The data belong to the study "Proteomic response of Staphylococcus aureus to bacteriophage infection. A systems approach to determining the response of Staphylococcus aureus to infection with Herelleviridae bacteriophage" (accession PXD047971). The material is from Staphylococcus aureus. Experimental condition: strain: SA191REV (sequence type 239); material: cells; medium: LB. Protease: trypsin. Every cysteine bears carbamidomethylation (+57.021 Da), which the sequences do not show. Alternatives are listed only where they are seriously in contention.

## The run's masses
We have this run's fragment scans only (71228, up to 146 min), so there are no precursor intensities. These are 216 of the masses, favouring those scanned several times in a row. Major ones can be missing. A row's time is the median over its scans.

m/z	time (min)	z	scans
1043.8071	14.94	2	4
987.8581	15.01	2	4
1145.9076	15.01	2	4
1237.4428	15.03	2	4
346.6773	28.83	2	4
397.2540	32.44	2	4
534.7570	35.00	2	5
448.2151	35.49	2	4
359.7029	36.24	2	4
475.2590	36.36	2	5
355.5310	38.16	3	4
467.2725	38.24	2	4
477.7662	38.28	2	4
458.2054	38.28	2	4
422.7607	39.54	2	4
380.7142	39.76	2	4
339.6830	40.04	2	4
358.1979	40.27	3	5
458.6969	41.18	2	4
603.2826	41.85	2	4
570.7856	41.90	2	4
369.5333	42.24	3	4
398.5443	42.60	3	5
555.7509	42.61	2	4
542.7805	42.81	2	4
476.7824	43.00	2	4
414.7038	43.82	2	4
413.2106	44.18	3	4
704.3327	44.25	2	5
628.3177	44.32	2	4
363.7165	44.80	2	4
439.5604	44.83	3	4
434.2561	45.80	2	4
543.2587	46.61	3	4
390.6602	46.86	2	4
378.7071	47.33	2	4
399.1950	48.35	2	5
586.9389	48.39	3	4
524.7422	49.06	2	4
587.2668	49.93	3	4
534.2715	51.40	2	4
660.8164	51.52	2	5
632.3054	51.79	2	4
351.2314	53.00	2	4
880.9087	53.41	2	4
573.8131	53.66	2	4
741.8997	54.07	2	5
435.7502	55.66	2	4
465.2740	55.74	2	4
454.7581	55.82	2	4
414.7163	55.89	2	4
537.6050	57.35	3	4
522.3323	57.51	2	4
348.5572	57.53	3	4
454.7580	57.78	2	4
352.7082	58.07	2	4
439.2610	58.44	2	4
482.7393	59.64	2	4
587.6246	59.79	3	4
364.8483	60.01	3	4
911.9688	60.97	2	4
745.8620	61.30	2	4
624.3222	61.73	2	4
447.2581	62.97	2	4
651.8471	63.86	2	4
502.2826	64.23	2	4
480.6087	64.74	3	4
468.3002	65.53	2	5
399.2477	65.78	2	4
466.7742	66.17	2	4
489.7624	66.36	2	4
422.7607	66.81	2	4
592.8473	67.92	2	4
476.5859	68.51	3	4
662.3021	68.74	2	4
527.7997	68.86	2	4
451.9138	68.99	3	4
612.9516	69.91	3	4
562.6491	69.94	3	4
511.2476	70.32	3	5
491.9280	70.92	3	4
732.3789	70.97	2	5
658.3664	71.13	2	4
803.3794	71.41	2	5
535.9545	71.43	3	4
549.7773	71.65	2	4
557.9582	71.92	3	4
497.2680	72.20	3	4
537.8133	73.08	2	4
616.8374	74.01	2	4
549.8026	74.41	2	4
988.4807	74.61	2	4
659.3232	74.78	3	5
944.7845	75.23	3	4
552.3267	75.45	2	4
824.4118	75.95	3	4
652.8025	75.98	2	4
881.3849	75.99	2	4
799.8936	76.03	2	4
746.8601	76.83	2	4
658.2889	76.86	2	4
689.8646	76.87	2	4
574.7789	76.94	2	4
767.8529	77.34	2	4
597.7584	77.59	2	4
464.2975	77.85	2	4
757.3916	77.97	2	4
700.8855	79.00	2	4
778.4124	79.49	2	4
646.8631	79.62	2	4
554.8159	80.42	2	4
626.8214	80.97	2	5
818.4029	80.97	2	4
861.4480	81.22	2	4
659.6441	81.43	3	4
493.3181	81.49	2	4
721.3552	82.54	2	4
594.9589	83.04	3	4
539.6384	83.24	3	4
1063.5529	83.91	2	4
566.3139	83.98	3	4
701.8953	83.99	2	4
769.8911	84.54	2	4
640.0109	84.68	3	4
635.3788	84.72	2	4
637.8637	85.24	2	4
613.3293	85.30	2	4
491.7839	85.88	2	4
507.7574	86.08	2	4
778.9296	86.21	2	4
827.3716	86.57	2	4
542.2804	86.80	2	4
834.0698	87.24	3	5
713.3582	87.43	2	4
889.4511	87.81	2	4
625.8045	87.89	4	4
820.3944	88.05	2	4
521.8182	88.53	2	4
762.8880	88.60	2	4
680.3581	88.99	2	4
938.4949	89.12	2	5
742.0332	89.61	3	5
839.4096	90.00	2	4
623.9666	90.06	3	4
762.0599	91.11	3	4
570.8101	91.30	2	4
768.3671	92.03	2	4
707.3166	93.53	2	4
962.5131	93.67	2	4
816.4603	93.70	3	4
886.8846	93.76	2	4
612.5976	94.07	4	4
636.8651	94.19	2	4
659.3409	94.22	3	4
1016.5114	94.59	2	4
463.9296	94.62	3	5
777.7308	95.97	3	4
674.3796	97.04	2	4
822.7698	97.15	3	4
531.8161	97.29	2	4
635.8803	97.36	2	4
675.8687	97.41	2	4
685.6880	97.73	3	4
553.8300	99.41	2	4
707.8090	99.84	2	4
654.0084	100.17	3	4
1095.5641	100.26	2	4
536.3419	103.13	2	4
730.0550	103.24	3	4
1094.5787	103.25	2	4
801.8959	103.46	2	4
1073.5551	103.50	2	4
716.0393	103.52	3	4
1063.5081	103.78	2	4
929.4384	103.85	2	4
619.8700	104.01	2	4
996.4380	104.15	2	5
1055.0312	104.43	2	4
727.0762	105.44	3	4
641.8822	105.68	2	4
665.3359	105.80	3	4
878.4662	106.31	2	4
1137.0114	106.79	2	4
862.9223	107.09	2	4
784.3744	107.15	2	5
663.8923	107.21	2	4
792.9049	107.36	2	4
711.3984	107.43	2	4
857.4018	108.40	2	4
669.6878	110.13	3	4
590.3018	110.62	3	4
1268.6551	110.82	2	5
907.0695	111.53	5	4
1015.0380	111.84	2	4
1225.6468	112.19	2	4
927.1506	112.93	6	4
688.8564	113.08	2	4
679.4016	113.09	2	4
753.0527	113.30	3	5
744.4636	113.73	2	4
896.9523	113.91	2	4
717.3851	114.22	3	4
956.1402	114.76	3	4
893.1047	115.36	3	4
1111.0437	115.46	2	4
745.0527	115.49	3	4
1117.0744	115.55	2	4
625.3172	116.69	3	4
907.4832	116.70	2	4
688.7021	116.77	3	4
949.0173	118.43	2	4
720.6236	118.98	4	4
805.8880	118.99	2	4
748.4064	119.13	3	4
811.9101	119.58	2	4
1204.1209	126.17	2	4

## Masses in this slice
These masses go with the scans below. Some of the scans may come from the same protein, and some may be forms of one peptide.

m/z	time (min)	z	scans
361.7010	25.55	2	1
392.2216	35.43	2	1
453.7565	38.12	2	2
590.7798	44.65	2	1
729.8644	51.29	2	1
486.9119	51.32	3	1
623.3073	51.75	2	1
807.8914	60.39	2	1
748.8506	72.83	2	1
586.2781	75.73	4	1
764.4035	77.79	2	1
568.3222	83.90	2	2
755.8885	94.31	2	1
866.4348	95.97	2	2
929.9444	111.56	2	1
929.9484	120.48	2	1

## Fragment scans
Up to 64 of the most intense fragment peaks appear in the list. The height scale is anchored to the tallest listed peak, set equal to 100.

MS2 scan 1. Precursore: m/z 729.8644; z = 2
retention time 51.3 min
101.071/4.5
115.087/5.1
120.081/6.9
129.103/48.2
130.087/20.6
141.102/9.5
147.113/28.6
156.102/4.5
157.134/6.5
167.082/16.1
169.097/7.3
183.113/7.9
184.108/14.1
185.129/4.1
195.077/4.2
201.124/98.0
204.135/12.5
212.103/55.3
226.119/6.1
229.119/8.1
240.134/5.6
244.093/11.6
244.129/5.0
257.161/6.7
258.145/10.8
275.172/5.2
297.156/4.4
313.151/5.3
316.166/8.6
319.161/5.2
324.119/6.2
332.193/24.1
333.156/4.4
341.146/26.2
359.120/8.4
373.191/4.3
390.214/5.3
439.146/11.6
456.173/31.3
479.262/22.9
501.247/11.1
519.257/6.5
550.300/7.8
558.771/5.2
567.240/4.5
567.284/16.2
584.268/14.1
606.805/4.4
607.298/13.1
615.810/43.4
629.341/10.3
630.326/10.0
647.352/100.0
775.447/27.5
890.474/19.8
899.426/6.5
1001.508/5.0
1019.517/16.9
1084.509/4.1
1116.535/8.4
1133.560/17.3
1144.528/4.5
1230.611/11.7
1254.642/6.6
Ions assigned: 147.113 = y1+; 275.172 = y2+; 332.193 = y3+; 479.262 = y4+; 550.300 = y5+; 647.352 = y6+; 775.447 = y7+; 890.474 = y8+; 1019.517 = y9+; 1133.560 = y10+; 567.284 = y10++; 1230.611 = y11+; 615.810 = y11++; 229.119 = b2+; 129.103 = y1-H2O+; 130.087 = y1-NH3+; 257.161 = y2-H2O+; 258.145 = y2-NH3+; 630.326 = y6-NH3+; 1001.508 = y9-H2O+; 1116.535 = y10-NH3+; 558.771 = y10-NH3++; 606.805 = y11-H2O++; 607.298 = y11-NH3++; 584.268 = b11-NH3++; 201.124 = a2+; 141.102 = int PA-CO; 169.097 = int PA; 184.108 = int PN-CO; 212.103 = int PN; 244.093 = int NE; 244.129 = int DK; 316.166 = int PAF; 333.156 = int FGQ; 341.146 = int PNE; 359.120 = int NED; 456.173 = int PNED; 501.247 = int PAFGQ; 101.071 = immonium Q; 120.081 = immonium F
Possible peptides:
#1 DLPNEDKPAFGQK | 0.99

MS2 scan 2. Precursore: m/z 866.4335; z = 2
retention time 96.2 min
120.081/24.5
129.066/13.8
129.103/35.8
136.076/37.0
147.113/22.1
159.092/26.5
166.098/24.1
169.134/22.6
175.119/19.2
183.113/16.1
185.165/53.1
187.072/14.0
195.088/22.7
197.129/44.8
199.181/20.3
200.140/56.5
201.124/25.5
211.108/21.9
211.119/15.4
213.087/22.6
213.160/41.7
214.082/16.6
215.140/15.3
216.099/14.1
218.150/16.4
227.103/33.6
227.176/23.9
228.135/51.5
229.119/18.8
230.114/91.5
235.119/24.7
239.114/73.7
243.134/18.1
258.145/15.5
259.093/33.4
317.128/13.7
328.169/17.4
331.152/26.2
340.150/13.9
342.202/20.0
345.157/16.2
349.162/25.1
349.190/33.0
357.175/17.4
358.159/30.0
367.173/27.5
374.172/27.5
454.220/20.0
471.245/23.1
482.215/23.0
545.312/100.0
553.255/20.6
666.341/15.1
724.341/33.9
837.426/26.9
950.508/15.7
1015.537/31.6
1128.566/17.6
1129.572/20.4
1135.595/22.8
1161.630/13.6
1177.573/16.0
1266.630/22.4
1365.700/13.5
Ions assigned: 230.114 = y2+; 367.173 = y3+; 239.114 = b2+; 482.215 = b4+; 724.341 = b6+; 837.426 = b7+; 950.508 = b8+; 1135.595 = b11+; 1266.630 = b12+; 1365.700 = b13+; 213.087 = y2-NH3+; 349.162 = y3-H2O+; 211.119 = a2+; 454.220 = a4+; 317.128 = int GAGM; 345.157 = int TGW; 159.092 = immonium W
Possible peptides:
#1 HTGWIEILGAGMVHPN | 0.99

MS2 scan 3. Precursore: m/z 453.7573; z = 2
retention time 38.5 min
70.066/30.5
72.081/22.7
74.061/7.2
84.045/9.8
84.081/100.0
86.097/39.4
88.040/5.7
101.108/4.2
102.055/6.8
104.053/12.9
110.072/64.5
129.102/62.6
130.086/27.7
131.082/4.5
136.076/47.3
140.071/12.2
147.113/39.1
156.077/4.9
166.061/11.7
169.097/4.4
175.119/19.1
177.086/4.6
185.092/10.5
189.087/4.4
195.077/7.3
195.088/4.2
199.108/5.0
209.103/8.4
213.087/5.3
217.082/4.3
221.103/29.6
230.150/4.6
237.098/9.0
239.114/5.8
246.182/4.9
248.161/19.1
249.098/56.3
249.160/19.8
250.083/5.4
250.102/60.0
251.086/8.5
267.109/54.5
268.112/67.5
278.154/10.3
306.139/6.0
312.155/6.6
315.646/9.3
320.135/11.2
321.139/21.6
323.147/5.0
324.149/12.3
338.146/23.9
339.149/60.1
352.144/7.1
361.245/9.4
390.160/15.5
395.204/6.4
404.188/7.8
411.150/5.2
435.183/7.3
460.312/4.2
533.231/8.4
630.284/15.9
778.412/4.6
Ions assigned: 147.113 = y1+; 278.154 = y2+; 778.412 = y8+; 129.102 = y1-H2O+; 130.086 = y1-NH3+; 169.097 = b2-NH3+; 101.108 = a1+; 72.081 = immonium V; 84.081 = immonium K-NH3; 86.097 = immonium L/I; 104.053 = immonium M
Possible peptides:
#1 KGSVSGLMK | 0.90

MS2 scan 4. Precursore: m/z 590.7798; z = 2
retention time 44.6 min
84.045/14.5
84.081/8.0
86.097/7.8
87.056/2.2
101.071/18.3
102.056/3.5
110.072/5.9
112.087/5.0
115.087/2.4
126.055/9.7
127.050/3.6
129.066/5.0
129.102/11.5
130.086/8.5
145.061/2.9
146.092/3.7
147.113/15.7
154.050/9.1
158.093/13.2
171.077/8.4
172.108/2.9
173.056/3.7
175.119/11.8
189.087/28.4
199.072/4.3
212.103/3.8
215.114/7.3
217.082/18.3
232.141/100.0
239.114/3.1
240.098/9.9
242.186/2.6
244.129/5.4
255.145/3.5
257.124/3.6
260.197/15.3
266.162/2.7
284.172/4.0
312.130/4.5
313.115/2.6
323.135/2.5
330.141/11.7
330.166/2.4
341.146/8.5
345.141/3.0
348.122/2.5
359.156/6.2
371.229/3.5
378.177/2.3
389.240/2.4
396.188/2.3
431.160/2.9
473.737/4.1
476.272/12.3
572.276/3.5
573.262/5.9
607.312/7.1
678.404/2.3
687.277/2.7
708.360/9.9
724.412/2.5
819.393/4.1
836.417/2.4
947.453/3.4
Ions assigned: 147.113 = y1+; 260.197 = y2+; 389.240 = y3+; 476.272 = y4+; 607.312 = y5+; 708.360 = y6+; 836.417 = y7+; 217.082 = b2+; 345.141 = b3+; 129.102 = y1-H2O+; 130.086 = y1-NH3+; 242.186 = y2-H2O+; 371.229 = y3-H2O+; 819.393 = y7-NH3+; 947.453 = y8-NH3+; 473.737 = y8-H2O++; 199.072 = b2-H2O+; 687.277 = b6-H2O+; 189.087 = a2+; 330.166 = int SEL; 348.122 = int MSE; 84.045 = immonium E-H2O; 84.081 = immonium K-NH3; 86.097 = immonium L/I; 101.071 = immonium Q; 102.056 = immonium E
Possible peptides:
#1 SEQQTMSELK | 0.99

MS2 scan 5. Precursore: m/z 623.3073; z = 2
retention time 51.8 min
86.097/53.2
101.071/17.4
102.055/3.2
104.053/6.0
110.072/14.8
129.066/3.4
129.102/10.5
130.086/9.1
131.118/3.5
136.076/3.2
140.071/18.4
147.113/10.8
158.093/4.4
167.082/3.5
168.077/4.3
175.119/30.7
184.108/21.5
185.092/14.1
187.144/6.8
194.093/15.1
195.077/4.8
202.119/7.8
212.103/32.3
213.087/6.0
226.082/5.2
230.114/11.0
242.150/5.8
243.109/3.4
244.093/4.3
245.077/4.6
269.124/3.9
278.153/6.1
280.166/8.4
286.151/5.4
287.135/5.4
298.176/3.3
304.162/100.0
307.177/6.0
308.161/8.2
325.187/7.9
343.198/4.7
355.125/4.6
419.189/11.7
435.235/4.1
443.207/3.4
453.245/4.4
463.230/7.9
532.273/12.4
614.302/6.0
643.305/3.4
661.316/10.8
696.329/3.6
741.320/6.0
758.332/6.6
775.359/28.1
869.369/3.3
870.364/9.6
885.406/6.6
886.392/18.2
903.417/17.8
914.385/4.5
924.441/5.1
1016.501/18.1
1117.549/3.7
Ions assigned: 175.119 = y1+; 304.162 = y2+; 419.189 = y3+; 532.273 = y4+; 661.316 = y5+; 775.359 = y6+; 903.417 = y7+; 1016.501 = y8+; 1117.549 = y9+; 230.114 = b2+; 343.198 = b3+; 158.093 = y1-NH3+; 286.151 = y2-H2O+; 287.135 = y2-NH3+; 643.305 = y5-H2O+; 758.332 = y6-NH3+; 885.406 = y7-H2O+; 886.392 = y7-NH3+; 443.207 = y7-H2O++; 212.103 = b2-H2O+; 213.087 = b2-NH3+; 325.187 = b3-H2O+; 453.245 = b4-H2O+; 696.329 = b6-H2O+; 924.441 = b8-H2O+; 101.071 = a1+; 202.119 = a2+; 614.302 = precursor-H2O++; 226.082 = int NE-H2O; 242.150 = int IQ; 243.109 = int QN; 244.093 = int NE; 245.077 = int DE; 86.097 = immonium L/I; 102.055 = immonium E
Possible peptides:
#1 QTIQNELDER | 0.99

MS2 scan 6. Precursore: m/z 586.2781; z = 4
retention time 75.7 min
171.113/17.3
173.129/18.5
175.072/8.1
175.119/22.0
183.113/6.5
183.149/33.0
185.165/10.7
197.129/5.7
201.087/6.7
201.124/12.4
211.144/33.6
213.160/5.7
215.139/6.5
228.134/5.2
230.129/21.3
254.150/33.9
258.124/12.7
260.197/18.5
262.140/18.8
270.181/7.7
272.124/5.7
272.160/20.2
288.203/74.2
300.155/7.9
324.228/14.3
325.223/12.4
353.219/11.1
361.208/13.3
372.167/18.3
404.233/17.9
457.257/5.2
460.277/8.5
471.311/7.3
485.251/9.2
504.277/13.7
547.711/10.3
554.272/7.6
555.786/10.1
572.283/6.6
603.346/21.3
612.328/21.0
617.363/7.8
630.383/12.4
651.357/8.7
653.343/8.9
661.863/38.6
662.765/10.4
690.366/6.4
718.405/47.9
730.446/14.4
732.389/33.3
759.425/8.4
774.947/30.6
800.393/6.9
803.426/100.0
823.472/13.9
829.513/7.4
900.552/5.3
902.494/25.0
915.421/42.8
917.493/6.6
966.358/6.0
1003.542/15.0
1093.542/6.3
Ions assigned: 262.140 = y2+; 361.208 = y3+; 460.277 = y4+; 630.383 = y6+; 759.425 = y7+; 966.358 = b9+; 547.711 = b10++; 662.765 = b12-H2O++; 175.072 = a2+
Possible peptides:
#1 DSDDATHSHQFTQIEGLVVDK | 0.90

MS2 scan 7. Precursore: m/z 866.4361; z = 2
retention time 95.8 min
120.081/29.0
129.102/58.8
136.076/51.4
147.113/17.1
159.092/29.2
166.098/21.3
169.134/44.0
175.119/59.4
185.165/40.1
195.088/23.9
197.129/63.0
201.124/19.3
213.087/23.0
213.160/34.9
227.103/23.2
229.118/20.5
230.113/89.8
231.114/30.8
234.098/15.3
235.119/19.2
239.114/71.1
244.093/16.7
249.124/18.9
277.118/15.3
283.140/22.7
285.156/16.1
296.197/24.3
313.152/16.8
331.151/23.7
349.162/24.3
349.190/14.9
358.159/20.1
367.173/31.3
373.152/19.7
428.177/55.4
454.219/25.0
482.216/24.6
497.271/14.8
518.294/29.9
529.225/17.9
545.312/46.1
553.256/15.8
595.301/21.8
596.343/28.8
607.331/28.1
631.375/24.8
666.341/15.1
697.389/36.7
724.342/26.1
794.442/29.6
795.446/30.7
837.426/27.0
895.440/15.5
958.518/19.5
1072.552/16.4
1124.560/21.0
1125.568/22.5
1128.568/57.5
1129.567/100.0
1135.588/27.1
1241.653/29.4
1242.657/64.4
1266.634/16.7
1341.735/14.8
The same precursor as scan 2 and at about the same time. Shared peaks include that scan's b2+, b4+, b6+, b7+, b11+, b12+, y2+ and y3+.
Ions assigned: 230.113 = y2+; 367.173 = y3+; 895.440 = y9+; 239.114 = b2+; 482.216 = b4+; 595.301 = b5+; 724.342 = b6+; 837.426 = b7+; 1135.588 = b11+; 1266.634 = b12+; 213.087 = y2-NH3+; 349.162 = y3-H2O+; 454.219 = a4+; 159.092 = immonium W
Possible peptides:
#1 HTGWIEILGAGMVHPN | 0.99

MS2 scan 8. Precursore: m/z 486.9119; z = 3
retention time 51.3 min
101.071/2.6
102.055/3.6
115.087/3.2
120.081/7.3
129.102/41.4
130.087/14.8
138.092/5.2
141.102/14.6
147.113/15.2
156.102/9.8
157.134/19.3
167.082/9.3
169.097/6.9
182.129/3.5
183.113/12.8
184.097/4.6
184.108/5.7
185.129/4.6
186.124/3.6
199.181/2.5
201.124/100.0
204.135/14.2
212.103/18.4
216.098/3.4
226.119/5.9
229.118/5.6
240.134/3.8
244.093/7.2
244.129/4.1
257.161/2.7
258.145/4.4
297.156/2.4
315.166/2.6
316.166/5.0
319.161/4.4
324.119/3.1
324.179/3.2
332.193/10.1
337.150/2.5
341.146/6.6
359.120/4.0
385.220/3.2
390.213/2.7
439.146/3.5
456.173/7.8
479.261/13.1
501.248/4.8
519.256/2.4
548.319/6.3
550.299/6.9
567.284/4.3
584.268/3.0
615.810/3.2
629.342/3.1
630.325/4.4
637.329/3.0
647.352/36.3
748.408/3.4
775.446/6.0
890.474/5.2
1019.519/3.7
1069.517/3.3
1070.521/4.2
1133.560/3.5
The same neutral mass as scan 1, in a different charge state and at about the same time. The peaks in common include that scan's y5+, y6+, y7+, y8+, y9+, y10+, y10++ and y11++.
Ions assigned: 147.113 = y1+; 138.092 = y2++; 332.193 = y3+; 479.261 = y4+; 240.134 = y4++; 550.299 = y5+; 647.352 = y6+; 324.179 = y6++; 775.446 = y7+; 890.474 = y8+; 1019.519 = y9+; 1133.560 = y10+; 567.284 = y10++; 615.810 = y11++; 229.118 = b2+; 129.102 = y1-H2O+; 130.087 = y1-NH3+; 257.161 = y2-H2O+; 258.145 = y2-NH3+; 315.166 = y3-NH3+; 630.325 = y6-NH3+; 584.268 = b11-NH3++; 201.124 = a2+; 141.102 = int PA-CO; 169.097 = int PA; 184.108 = int PN-CO; 212.103 = int PN; 216.098 = int NE-CO; 244.093 = int NE; 244.129 = int DK; 316.166 = int PAF; 341.146 = int PNE; 359.120 = int NED; 456.173 = int PNED; 501.248 = int PAFGQ; 101.071 = immonium Q; 102.055 = immonium E; 120.081 = immonium F
Possible peptides:
#1 DLPNEDKPAFGQK | 0.99

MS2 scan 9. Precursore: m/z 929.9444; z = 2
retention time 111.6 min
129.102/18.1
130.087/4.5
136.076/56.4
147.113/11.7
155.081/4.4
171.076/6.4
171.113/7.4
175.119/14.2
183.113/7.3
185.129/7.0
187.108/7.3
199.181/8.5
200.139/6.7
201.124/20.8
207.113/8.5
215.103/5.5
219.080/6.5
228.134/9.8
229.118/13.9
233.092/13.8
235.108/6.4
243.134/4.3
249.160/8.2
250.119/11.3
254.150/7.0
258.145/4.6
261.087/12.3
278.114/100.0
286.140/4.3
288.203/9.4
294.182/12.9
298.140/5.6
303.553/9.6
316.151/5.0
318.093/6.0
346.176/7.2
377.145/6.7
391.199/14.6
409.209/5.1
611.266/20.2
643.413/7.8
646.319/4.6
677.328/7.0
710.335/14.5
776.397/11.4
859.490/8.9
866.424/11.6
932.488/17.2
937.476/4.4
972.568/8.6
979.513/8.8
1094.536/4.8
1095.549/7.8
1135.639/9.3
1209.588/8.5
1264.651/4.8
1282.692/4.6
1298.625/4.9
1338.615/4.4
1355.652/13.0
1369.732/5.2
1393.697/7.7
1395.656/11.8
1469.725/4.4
Ions assigned: 175.119 = y1+; 288.203 = y2+; 643.413 = y5+; 859.490 = y7+; 972.568 = y8+; 1135.639 = y9+; 1282.692 = y10+; 1369.732 = y11+; 219.080 = a2+; 136.076 = immonium Y
Possible peptides:
#1 DMQDSFYITDEILLR | 0.95
Probable co-eluting peptide: YNIIGGFDLGVVSDDFK, charge 2, m/z 929.96; its peaks: 147.113 = y1+; 278.114 = b2+; 294.182 = y2+; 391.199 = b3+; 409.209 = y3+; 611.266 = y5+; 710.335 = y6+; 866.424 = y8+; 979.513 = y9+; 1094.536 = y10+; 1298.625 = y12+; 1355.652 = y13+

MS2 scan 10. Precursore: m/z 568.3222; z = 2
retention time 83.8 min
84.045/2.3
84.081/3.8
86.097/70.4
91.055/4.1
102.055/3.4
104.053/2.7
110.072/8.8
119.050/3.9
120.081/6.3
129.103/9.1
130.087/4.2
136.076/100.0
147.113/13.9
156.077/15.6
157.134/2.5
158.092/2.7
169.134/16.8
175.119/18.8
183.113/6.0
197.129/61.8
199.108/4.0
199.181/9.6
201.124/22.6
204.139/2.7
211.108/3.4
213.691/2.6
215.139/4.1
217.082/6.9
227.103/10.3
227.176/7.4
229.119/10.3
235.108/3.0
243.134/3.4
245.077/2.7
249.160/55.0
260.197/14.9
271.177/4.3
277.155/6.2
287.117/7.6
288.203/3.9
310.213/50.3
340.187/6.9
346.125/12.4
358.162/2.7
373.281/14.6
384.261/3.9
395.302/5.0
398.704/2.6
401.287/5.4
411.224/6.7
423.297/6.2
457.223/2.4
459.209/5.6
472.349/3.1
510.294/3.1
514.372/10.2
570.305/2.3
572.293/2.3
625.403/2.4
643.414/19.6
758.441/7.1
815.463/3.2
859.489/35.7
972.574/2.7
Compared with scan 9, this peptide measures about 723.24 Da lighter. Shared peaks include that scan's y1+, y2+, y5+, y7+ and y8+.
Ions assigned: 175.119 = y1+; 288.203 = y2+; 401.287 = y3+; 514.372 = y4+; 643.414 = y5+; 758.441 = y6+; 859.489 = y7+; 972.574 = y8+; 277.155 = b2+; 158.092 = y1-NH3+; 271.177 = y2-NH3+; 384.261 = y3-NH3+; 625.403 = y5-H2O+; 249.160 = a2+; 197.129 = int IT-H2O; 199.181 = int IL-CO; 215.139 = int IT; 217.082 = int TD; 227.176 = int IL; 243.134 = int EI; 245.077 = int DE; 346.125 = int TDE; 358.162 = int DEI; 459.209 = int ITDE; 84.045 = immonium E-H2O; 86.097 = immonium L/I; 102.055 = immonium E; 136.076 = immonium Y
Possible peptides:
#1 YITDEILLR | 0.99

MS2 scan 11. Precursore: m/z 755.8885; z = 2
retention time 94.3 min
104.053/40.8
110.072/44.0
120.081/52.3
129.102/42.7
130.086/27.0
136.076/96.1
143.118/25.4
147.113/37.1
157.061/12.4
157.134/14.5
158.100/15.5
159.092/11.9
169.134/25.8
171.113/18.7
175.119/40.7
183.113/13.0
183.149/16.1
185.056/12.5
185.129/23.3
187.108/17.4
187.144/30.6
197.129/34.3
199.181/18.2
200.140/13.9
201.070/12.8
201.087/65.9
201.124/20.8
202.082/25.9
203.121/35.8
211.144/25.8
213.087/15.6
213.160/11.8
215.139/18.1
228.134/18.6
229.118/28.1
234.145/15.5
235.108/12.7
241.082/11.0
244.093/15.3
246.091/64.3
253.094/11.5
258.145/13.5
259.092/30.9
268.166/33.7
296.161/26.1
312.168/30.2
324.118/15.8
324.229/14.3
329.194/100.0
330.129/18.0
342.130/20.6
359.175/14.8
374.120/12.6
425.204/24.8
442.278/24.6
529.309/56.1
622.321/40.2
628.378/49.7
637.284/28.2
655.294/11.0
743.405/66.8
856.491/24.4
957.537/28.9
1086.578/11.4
Ions assigned: 175.119 = y1+; 329.194 = y3+; 442.278 = y4+; 529.309 = y5+; 628.378 = y6+; 743.405 = y7+; 856.491 = y8+; 957.537 = y9+; 1086.578 = y10+; 296.161 = b3+; 425.204 = b4+; 655.294 = b6+; 312.168 = y3-NH3+; 637.284 = b6-H2O+; 197.129 = a2+; 268.166 = a3+; 330.129 = int AEE
Possible peptides:
#1 [Gln->pyro-Glu]-QLAEETIDVSLPGR | 0.99

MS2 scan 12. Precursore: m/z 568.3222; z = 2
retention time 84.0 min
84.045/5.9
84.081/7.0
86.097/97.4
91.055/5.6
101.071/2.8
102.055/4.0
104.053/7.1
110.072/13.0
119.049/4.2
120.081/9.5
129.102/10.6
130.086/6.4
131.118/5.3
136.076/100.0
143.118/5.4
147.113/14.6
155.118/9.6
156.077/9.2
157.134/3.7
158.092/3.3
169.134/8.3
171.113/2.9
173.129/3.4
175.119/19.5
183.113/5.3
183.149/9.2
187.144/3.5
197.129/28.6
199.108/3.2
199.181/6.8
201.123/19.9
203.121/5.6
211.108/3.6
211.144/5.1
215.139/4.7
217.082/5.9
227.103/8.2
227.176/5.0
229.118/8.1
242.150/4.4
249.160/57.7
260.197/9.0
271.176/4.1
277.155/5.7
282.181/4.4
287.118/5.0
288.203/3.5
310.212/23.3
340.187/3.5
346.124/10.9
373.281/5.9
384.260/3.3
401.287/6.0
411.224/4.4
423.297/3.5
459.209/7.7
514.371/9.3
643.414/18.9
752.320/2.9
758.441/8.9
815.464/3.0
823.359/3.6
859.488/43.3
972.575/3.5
Same precursor as scan 10 and at about the same time. Recurring here: scan 10's y1+, y2+, y3+, y4+, y5+, y6+, y7+ and y8+.
Ions assigned: 175.119 = y1+; 288.203 = y2+; 401.287 = y3+; 514.371 = y4+; 643.414 = y5+; 758.441 = y6+; 859.488 = y7+; 972.575 = y8+; 277.155 = b2+; 158.092 = y1-NH3+; 271.176 = y2-NH3+; 384.260 = y3-NH3+; 249.160 = a2+; 187.144 = int IT-CO; 197.129 = int IT-H2O; 199.181 = int IL-CO; 215.139 = int IT; 217.082 = int TD; 227.176 = int IL; 346.124 = int TDE; 459.209 = int ITDE; 84.045 = immonium E-H2O; 86.097 = immonium L/I; 102.055 = immonium E; 136.076 = immonium Y
Possible peptides:
#1 YITDEILLR | 0.99

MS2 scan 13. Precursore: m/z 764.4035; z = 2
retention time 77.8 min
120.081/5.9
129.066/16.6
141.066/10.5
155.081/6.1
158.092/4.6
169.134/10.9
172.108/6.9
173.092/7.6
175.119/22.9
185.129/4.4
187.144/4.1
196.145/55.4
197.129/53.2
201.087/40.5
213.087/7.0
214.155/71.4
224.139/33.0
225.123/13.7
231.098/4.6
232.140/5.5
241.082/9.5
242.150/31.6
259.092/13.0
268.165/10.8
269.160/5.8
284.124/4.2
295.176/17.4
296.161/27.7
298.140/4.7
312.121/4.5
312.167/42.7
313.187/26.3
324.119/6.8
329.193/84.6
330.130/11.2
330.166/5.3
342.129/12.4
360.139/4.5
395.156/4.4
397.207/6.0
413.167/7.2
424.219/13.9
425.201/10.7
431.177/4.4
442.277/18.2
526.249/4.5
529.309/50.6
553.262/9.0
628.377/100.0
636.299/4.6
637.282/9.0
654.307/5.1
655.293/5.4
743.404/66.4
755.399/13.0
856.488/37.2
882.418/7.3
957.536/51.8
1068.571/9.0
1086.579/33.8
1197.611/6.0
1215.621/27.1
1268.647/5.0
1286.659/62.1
Relative to scan 11, the neutral mass is about 17.03 Da heavier. Recurring here: scan 11's y3+, y4+, y5+, y6+, y7+, y8+, y9+ and y10+. Shifted by that mass: that scan's b3+ to 313.187.
Ions assigned: 175.119 = y1+; 232.140 = y2+; 329.193 = y3+; 442.277 = y4+; 529.309 = y5+; 628.377 = y6+; 743.404 = y7+; 856.488 = y8+; 957.536 = y9+; 1086.579 = y10+; 1215.621 = y11+; 1286.659 = y12+; 242.150 = b2+; 313.187 = b3+; 158.092 = y1-NH3+; 312.167 = y3-NH3+; 1068.571 = y10-H2O+; 1197.611 = y11-H2O+; 1268.647 = y12-H2O+; 224.139 = b2-H2O+; 225.123 = b2-NH3+; 295.176 = b3-H2O+; 296.161 = b3-NH3+; 424.219 = b4-H2O+; 425.201 = b4-NH3+; 553.262 = b5-H2O+; 654.307 = b6-H2O+; 655.293 = b6-NH3+; 882.418 = b8-H2O+; 214.155 = a2+; 755.399 = precursor-H2O++; 155.081 = int PG; 173.092 = int AE-CO; 185.129 = int LA; 201.087 = int AE; 213.087 = int ET-H2O; 231.098 = int ET; 241.082 = int EE-H2O; 259.092 = int EE; 268.165 = int LPG; 312.121 = int AEE-H2O; 330.130 = int AEE; 330.166 = int TID; 342.129 = int EET-H2O; 360.139 = int EET; 431.177 = int AEET
Possible peptides:
#1 QLAEETIDVSLPGR | 0.99

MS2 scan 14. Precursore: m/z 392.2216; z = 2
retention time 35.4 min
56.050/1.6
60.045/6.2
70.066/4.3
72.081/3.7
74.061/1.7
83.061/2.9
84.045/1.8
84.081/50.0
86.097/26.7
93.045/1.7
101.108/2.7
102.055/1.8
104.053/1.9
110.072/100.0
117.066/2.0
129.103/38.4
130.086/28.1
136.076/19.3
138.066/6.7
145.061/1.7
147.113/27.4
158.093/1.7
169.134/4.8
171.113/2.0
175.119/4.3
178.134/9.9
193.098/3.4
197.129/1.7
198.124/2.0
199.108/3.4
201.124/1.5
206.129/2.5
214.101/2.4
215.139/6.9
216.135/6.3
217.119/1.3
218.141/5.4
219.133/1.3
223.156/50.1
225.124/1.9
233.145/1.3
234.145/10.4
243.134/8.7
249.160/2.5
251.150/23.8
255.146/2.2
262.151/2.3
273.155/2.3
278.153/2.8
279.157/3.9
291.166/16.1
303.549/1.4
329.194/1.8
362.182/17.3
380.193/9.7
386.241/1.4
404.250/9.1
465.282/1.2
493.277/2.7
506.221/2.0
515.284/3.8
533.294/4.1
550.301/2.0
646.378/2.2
Ions assigned: 147.113 = y1+; 234.145 = y2+; 291.166 = y3+; 404.250 = y4+; 533.294 = y5+; 646.378 = y6+; 251.150 = b2+; 380.193 = b3+; 493.277 = b4+; 550.301 = b5+; 129.103 = y1-H2O+; 130.086 = y1-NH3+; 216.135 = y2-H2O+; 217.119 = y2-NH3+; 273.155 = y3-H2O+; 386.241 = y4-H2O+; 515.284 = y5-H2O+; 362.182 = b3-H2O+; 223.156 = a2+; 465.282 = a4+; 117.066 = int GS-CO; 145.061 = int GS; 171.113 = int IG; 215.139 = int IE-CO; 225.124 = int IE-H2O; 243.134 = int IE; 60.045 = immonium S; 84.045 = immonium E-H2O; 84.081 = immonium K-NH3; 86.097 = immonium L/I; 101.108 = immonium K; 102.055 = immonium E; 110.072 = immonium H
Possible peptides:
#1 HIEIGSK | 0.99

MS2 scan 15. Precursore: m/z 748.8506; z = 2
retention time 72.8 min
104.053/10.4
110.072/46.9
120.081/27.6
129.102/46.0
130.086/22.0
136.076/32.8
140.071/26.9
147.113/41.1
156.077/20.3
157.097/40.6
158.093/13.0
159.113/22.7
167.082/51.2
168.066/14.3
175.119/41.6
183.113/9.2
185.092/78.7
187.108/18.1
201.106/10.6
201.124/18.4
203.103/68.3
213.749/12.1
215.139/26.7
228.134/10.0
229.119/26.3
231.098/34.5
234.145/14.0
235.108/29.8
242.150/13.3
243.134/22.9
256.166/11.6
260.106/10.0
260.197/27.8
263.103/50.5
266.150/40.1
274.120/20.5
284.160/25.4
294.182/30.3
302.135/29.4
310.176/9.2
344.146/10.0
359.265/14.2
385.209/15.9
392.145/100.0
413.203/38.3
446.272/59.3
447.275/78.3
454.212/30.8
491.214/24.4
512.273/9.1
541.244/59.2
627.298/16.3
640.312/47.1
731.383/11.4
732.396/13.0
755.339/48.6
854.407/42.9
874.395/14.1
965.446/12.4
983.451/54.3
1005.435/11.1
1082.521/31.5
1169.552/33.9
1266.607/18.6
Ions assigned: 147.113 = y1+; 294.182 = y2+; 454.212 = y3+; 541.244 = y4+; 640.312 = y5+; 755.339 = y6+; 854.407 = y7+; 983.451 = y8+; 1082.521 = y9+; 1169.552 = y10+; 1266.607 = y11+; 231.098 = b2+; 129.102 = y1-H2O+; 130.086 = y1-NH3+; 965.446 = y8-H2O+; 203.103 = a2+; 266.150 = int PSV-H2O; 284.160 = int PSV; 302.135 = int DVS; 344.146 = int EVD; 413.203 = int EPSV; 512.273 = int PSVEV; 627.298 = int PSVEVD; 120.081 = immonium F
Possible peptides:
#1 TEPSVEVDVSCFK | 0.99

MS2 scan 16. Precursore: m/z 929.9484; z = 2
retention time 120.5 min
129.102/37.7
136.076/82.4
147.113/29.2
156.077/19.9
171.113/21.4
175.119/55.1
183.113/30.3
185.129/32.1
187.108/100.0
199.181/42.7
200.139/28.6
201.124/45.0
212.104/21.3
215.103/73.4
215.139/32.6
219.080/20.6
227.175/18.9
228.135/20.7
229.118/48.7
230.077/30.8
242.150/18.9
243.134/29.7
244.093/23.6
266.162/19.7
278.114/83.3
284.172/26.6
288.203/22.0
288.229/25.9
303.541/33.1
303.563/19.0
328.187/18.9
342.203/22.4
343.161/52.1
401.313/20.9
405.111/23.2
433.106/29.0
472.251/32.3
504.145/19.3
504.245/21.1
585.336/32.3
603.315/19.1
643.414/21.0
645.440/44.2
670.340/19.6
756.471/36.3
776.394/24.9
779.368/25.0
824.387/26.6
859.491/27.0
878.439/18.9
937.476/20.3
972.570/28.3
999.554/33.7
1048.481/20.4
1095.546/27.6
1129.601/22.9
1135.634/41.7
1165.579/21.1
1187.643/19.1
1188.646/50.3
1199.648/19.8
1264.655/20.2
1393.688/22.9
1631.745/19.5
Same precursor as scan 9, but 9 min later. The peaks in common include that scan's y1+, y2+, y5+, y7+, y8+ and y9+.
Ions assigned: 175.119 = y1+; 288.203 = y2+; 643.414 = y5+; 859.491 = y7+; 972.570 = y8+; 1135.634 = y9+; 219.080 = a2+; 136.076 = immonium Y
Possible peptides:
#1 DMQDSFYITDEILLR | 0.90
Probable co-eluting peptide: DVLDNIFDQLVLSTHK, charge 2, m/z 928.99; its peaks: 147.113 = y1+; 215.103 = b2+; 284.172 = y2+; 328.187 = b3+; 472.251 = y4+; 585.336 = y5+; 670.340 = b6+; 1187.643 = y10+

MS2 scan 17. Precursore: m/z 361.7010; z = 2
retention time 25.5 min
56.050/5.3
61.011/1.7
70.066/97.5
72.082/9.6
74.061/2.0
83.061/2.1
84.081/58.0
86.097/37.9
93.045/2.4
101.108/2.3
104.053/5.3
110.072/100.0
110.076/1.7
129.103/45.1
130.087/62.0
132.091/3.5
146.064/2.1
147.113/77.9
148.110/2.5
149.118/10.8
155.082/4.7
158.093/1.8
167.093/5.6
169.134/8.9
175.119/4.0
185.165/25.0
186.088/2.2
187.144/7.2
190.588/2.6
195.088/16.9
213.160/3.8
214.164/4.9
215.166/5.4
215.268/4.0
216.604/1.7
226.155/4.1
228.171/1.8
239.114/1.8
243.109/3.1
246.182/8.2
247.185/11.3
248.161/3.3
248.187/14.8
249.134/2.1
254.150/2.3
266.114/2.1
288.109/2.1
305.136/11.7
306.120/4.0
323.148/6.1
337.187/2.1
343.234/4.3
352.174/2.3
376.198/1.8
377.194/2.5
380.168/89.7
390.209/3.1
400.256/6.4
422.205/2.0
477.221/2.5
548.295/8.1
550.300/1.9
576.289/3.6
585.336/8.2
Ions assigned: 147.113 = y1+; 246.182 = y2+; 343.234 = y3+; 400.256 = y4+; 585.336 = y6+; 195.088 = b2+; 323.148 = b3+; 380.168 = b4+; 190.588 = b4++; 477.221 = b5+; 239.114 = b5++; 576.289 = b6+; 129.103 = y1-H2O+; 130.087 = y1-NH3+; 228.171 = y2-H2O+; 305.136 = b3-H2O+; 306.120 = b3-NH3+; 167.093 = a2+; 352.174 = a4+; 548.295 = a6+; 155.082 = int GP; 158.093 = int GQ-CO; 186.088 = int GQ; 243.109 = int GQG; 254.150 = int GPV; 70.066 = immonium P; 72.082 = immonium V; 84.081 = immonium K-NH3; 101.108 = immonium K; 110.072 = immonium H
Possible peptides:
#1 HGQGPVK | 0.99

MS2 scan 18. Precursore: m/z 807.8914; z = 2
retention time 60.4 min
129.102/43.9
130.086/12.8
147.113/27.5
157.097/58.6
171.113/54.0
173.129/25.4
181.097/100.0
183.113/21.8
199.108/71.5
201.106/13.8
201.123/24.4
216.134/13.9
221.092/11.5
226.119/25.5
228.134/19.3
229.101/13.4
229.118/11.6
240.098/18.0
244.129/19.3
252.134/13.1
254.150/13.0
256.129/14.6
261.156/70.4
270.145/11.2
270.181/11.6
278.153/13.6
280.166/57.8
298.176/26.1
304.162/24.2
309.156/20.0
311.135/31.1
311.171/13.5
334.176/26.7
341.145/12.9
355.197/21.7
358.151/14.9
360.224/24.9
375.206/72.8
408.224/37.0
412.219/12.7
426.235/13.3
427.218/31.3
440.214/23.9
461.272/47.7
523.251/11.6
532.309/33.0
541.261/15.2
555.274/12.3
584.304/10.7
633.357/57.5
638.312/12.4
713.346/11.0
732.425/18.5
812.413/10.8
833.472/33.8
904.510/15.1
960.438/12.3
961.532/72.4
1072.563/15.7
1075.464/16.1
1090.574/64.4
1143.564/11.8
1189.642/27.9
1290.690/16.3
Ions assigned: 304.162 = y2+; 960.438 = y8+; 1075.464 = y9+; 240.098 = b2-NH3+; 311.135 = b3-NH3+; 638.312 = b6-NH3+
Possible peptides:
#1 QQALVDINEANDER | 0.60
Probable co-eluting peptide: VGAPTVEGATVTATVNK, charge 2, m/z 807.94; its peaks: 147.113 = y1+; 157.097 = b2+; 228.134 = b3+; 261.156 = y2+; 360.224 = y3+; 426.235 = b5+; 461.272 = y4+; 532.309 = y5+; 633.357 = y6+; 732.425 = y7+; 833.472 = y8+; 904.510 = y9+; 961.532 = y10+; 1090.574 = y11+; 1189.642 = y12+; 1290.690 = y13+

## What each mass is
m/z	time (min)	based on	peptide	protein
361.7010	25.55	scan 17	HGQGPVK	pheS
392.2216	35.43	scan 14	HIEIGSK	pheS
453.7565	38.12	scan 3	KGSVSGLMK	pheS
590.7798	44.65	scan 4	SEQQTMSELK	pheS
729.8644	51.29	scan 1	DLPNEDKPAFGQK	a variant or close relative of pheS
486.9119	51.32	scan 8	DLPNEDKPAFGQK	a variant or close relative of pheS
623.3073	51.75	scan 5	QTIQNELDER	pheS
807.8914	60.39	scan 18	QQALVDINEANDER (uncertain)	pheS, if the peptide is right
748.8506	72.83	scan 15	TEPSVEVDVSCFK	pheS
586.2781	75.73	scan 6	DSDDATHSHQFTQIEGLVVDK	pheS
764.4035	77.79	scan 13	QLAEETIDVSLPGR	pheS
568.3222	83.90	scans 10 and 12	YITDEILLR	pheS
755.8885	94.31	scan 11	[Gln->pyro-Glu]-QLAEETIDVSLPGR	pheS
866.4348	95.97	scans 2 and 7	HTGWIEILGAGMVHPN	pheS
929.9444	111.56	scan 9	DMQDSFYITDEILLR	pheS
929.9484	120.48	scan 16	DMQDSFYITDEILLR	pheS

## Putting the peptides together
- Scans 1, 2, 3, 4, 5, 6, 7, 8, 9, 10, 11, 12, 13, 14, 15, 16 and 17: 12 peptides of Phenylalanine--tRNA ligase alpha subunit (pheS, P68849) or of its close relatives. Scan 18 may belong here too.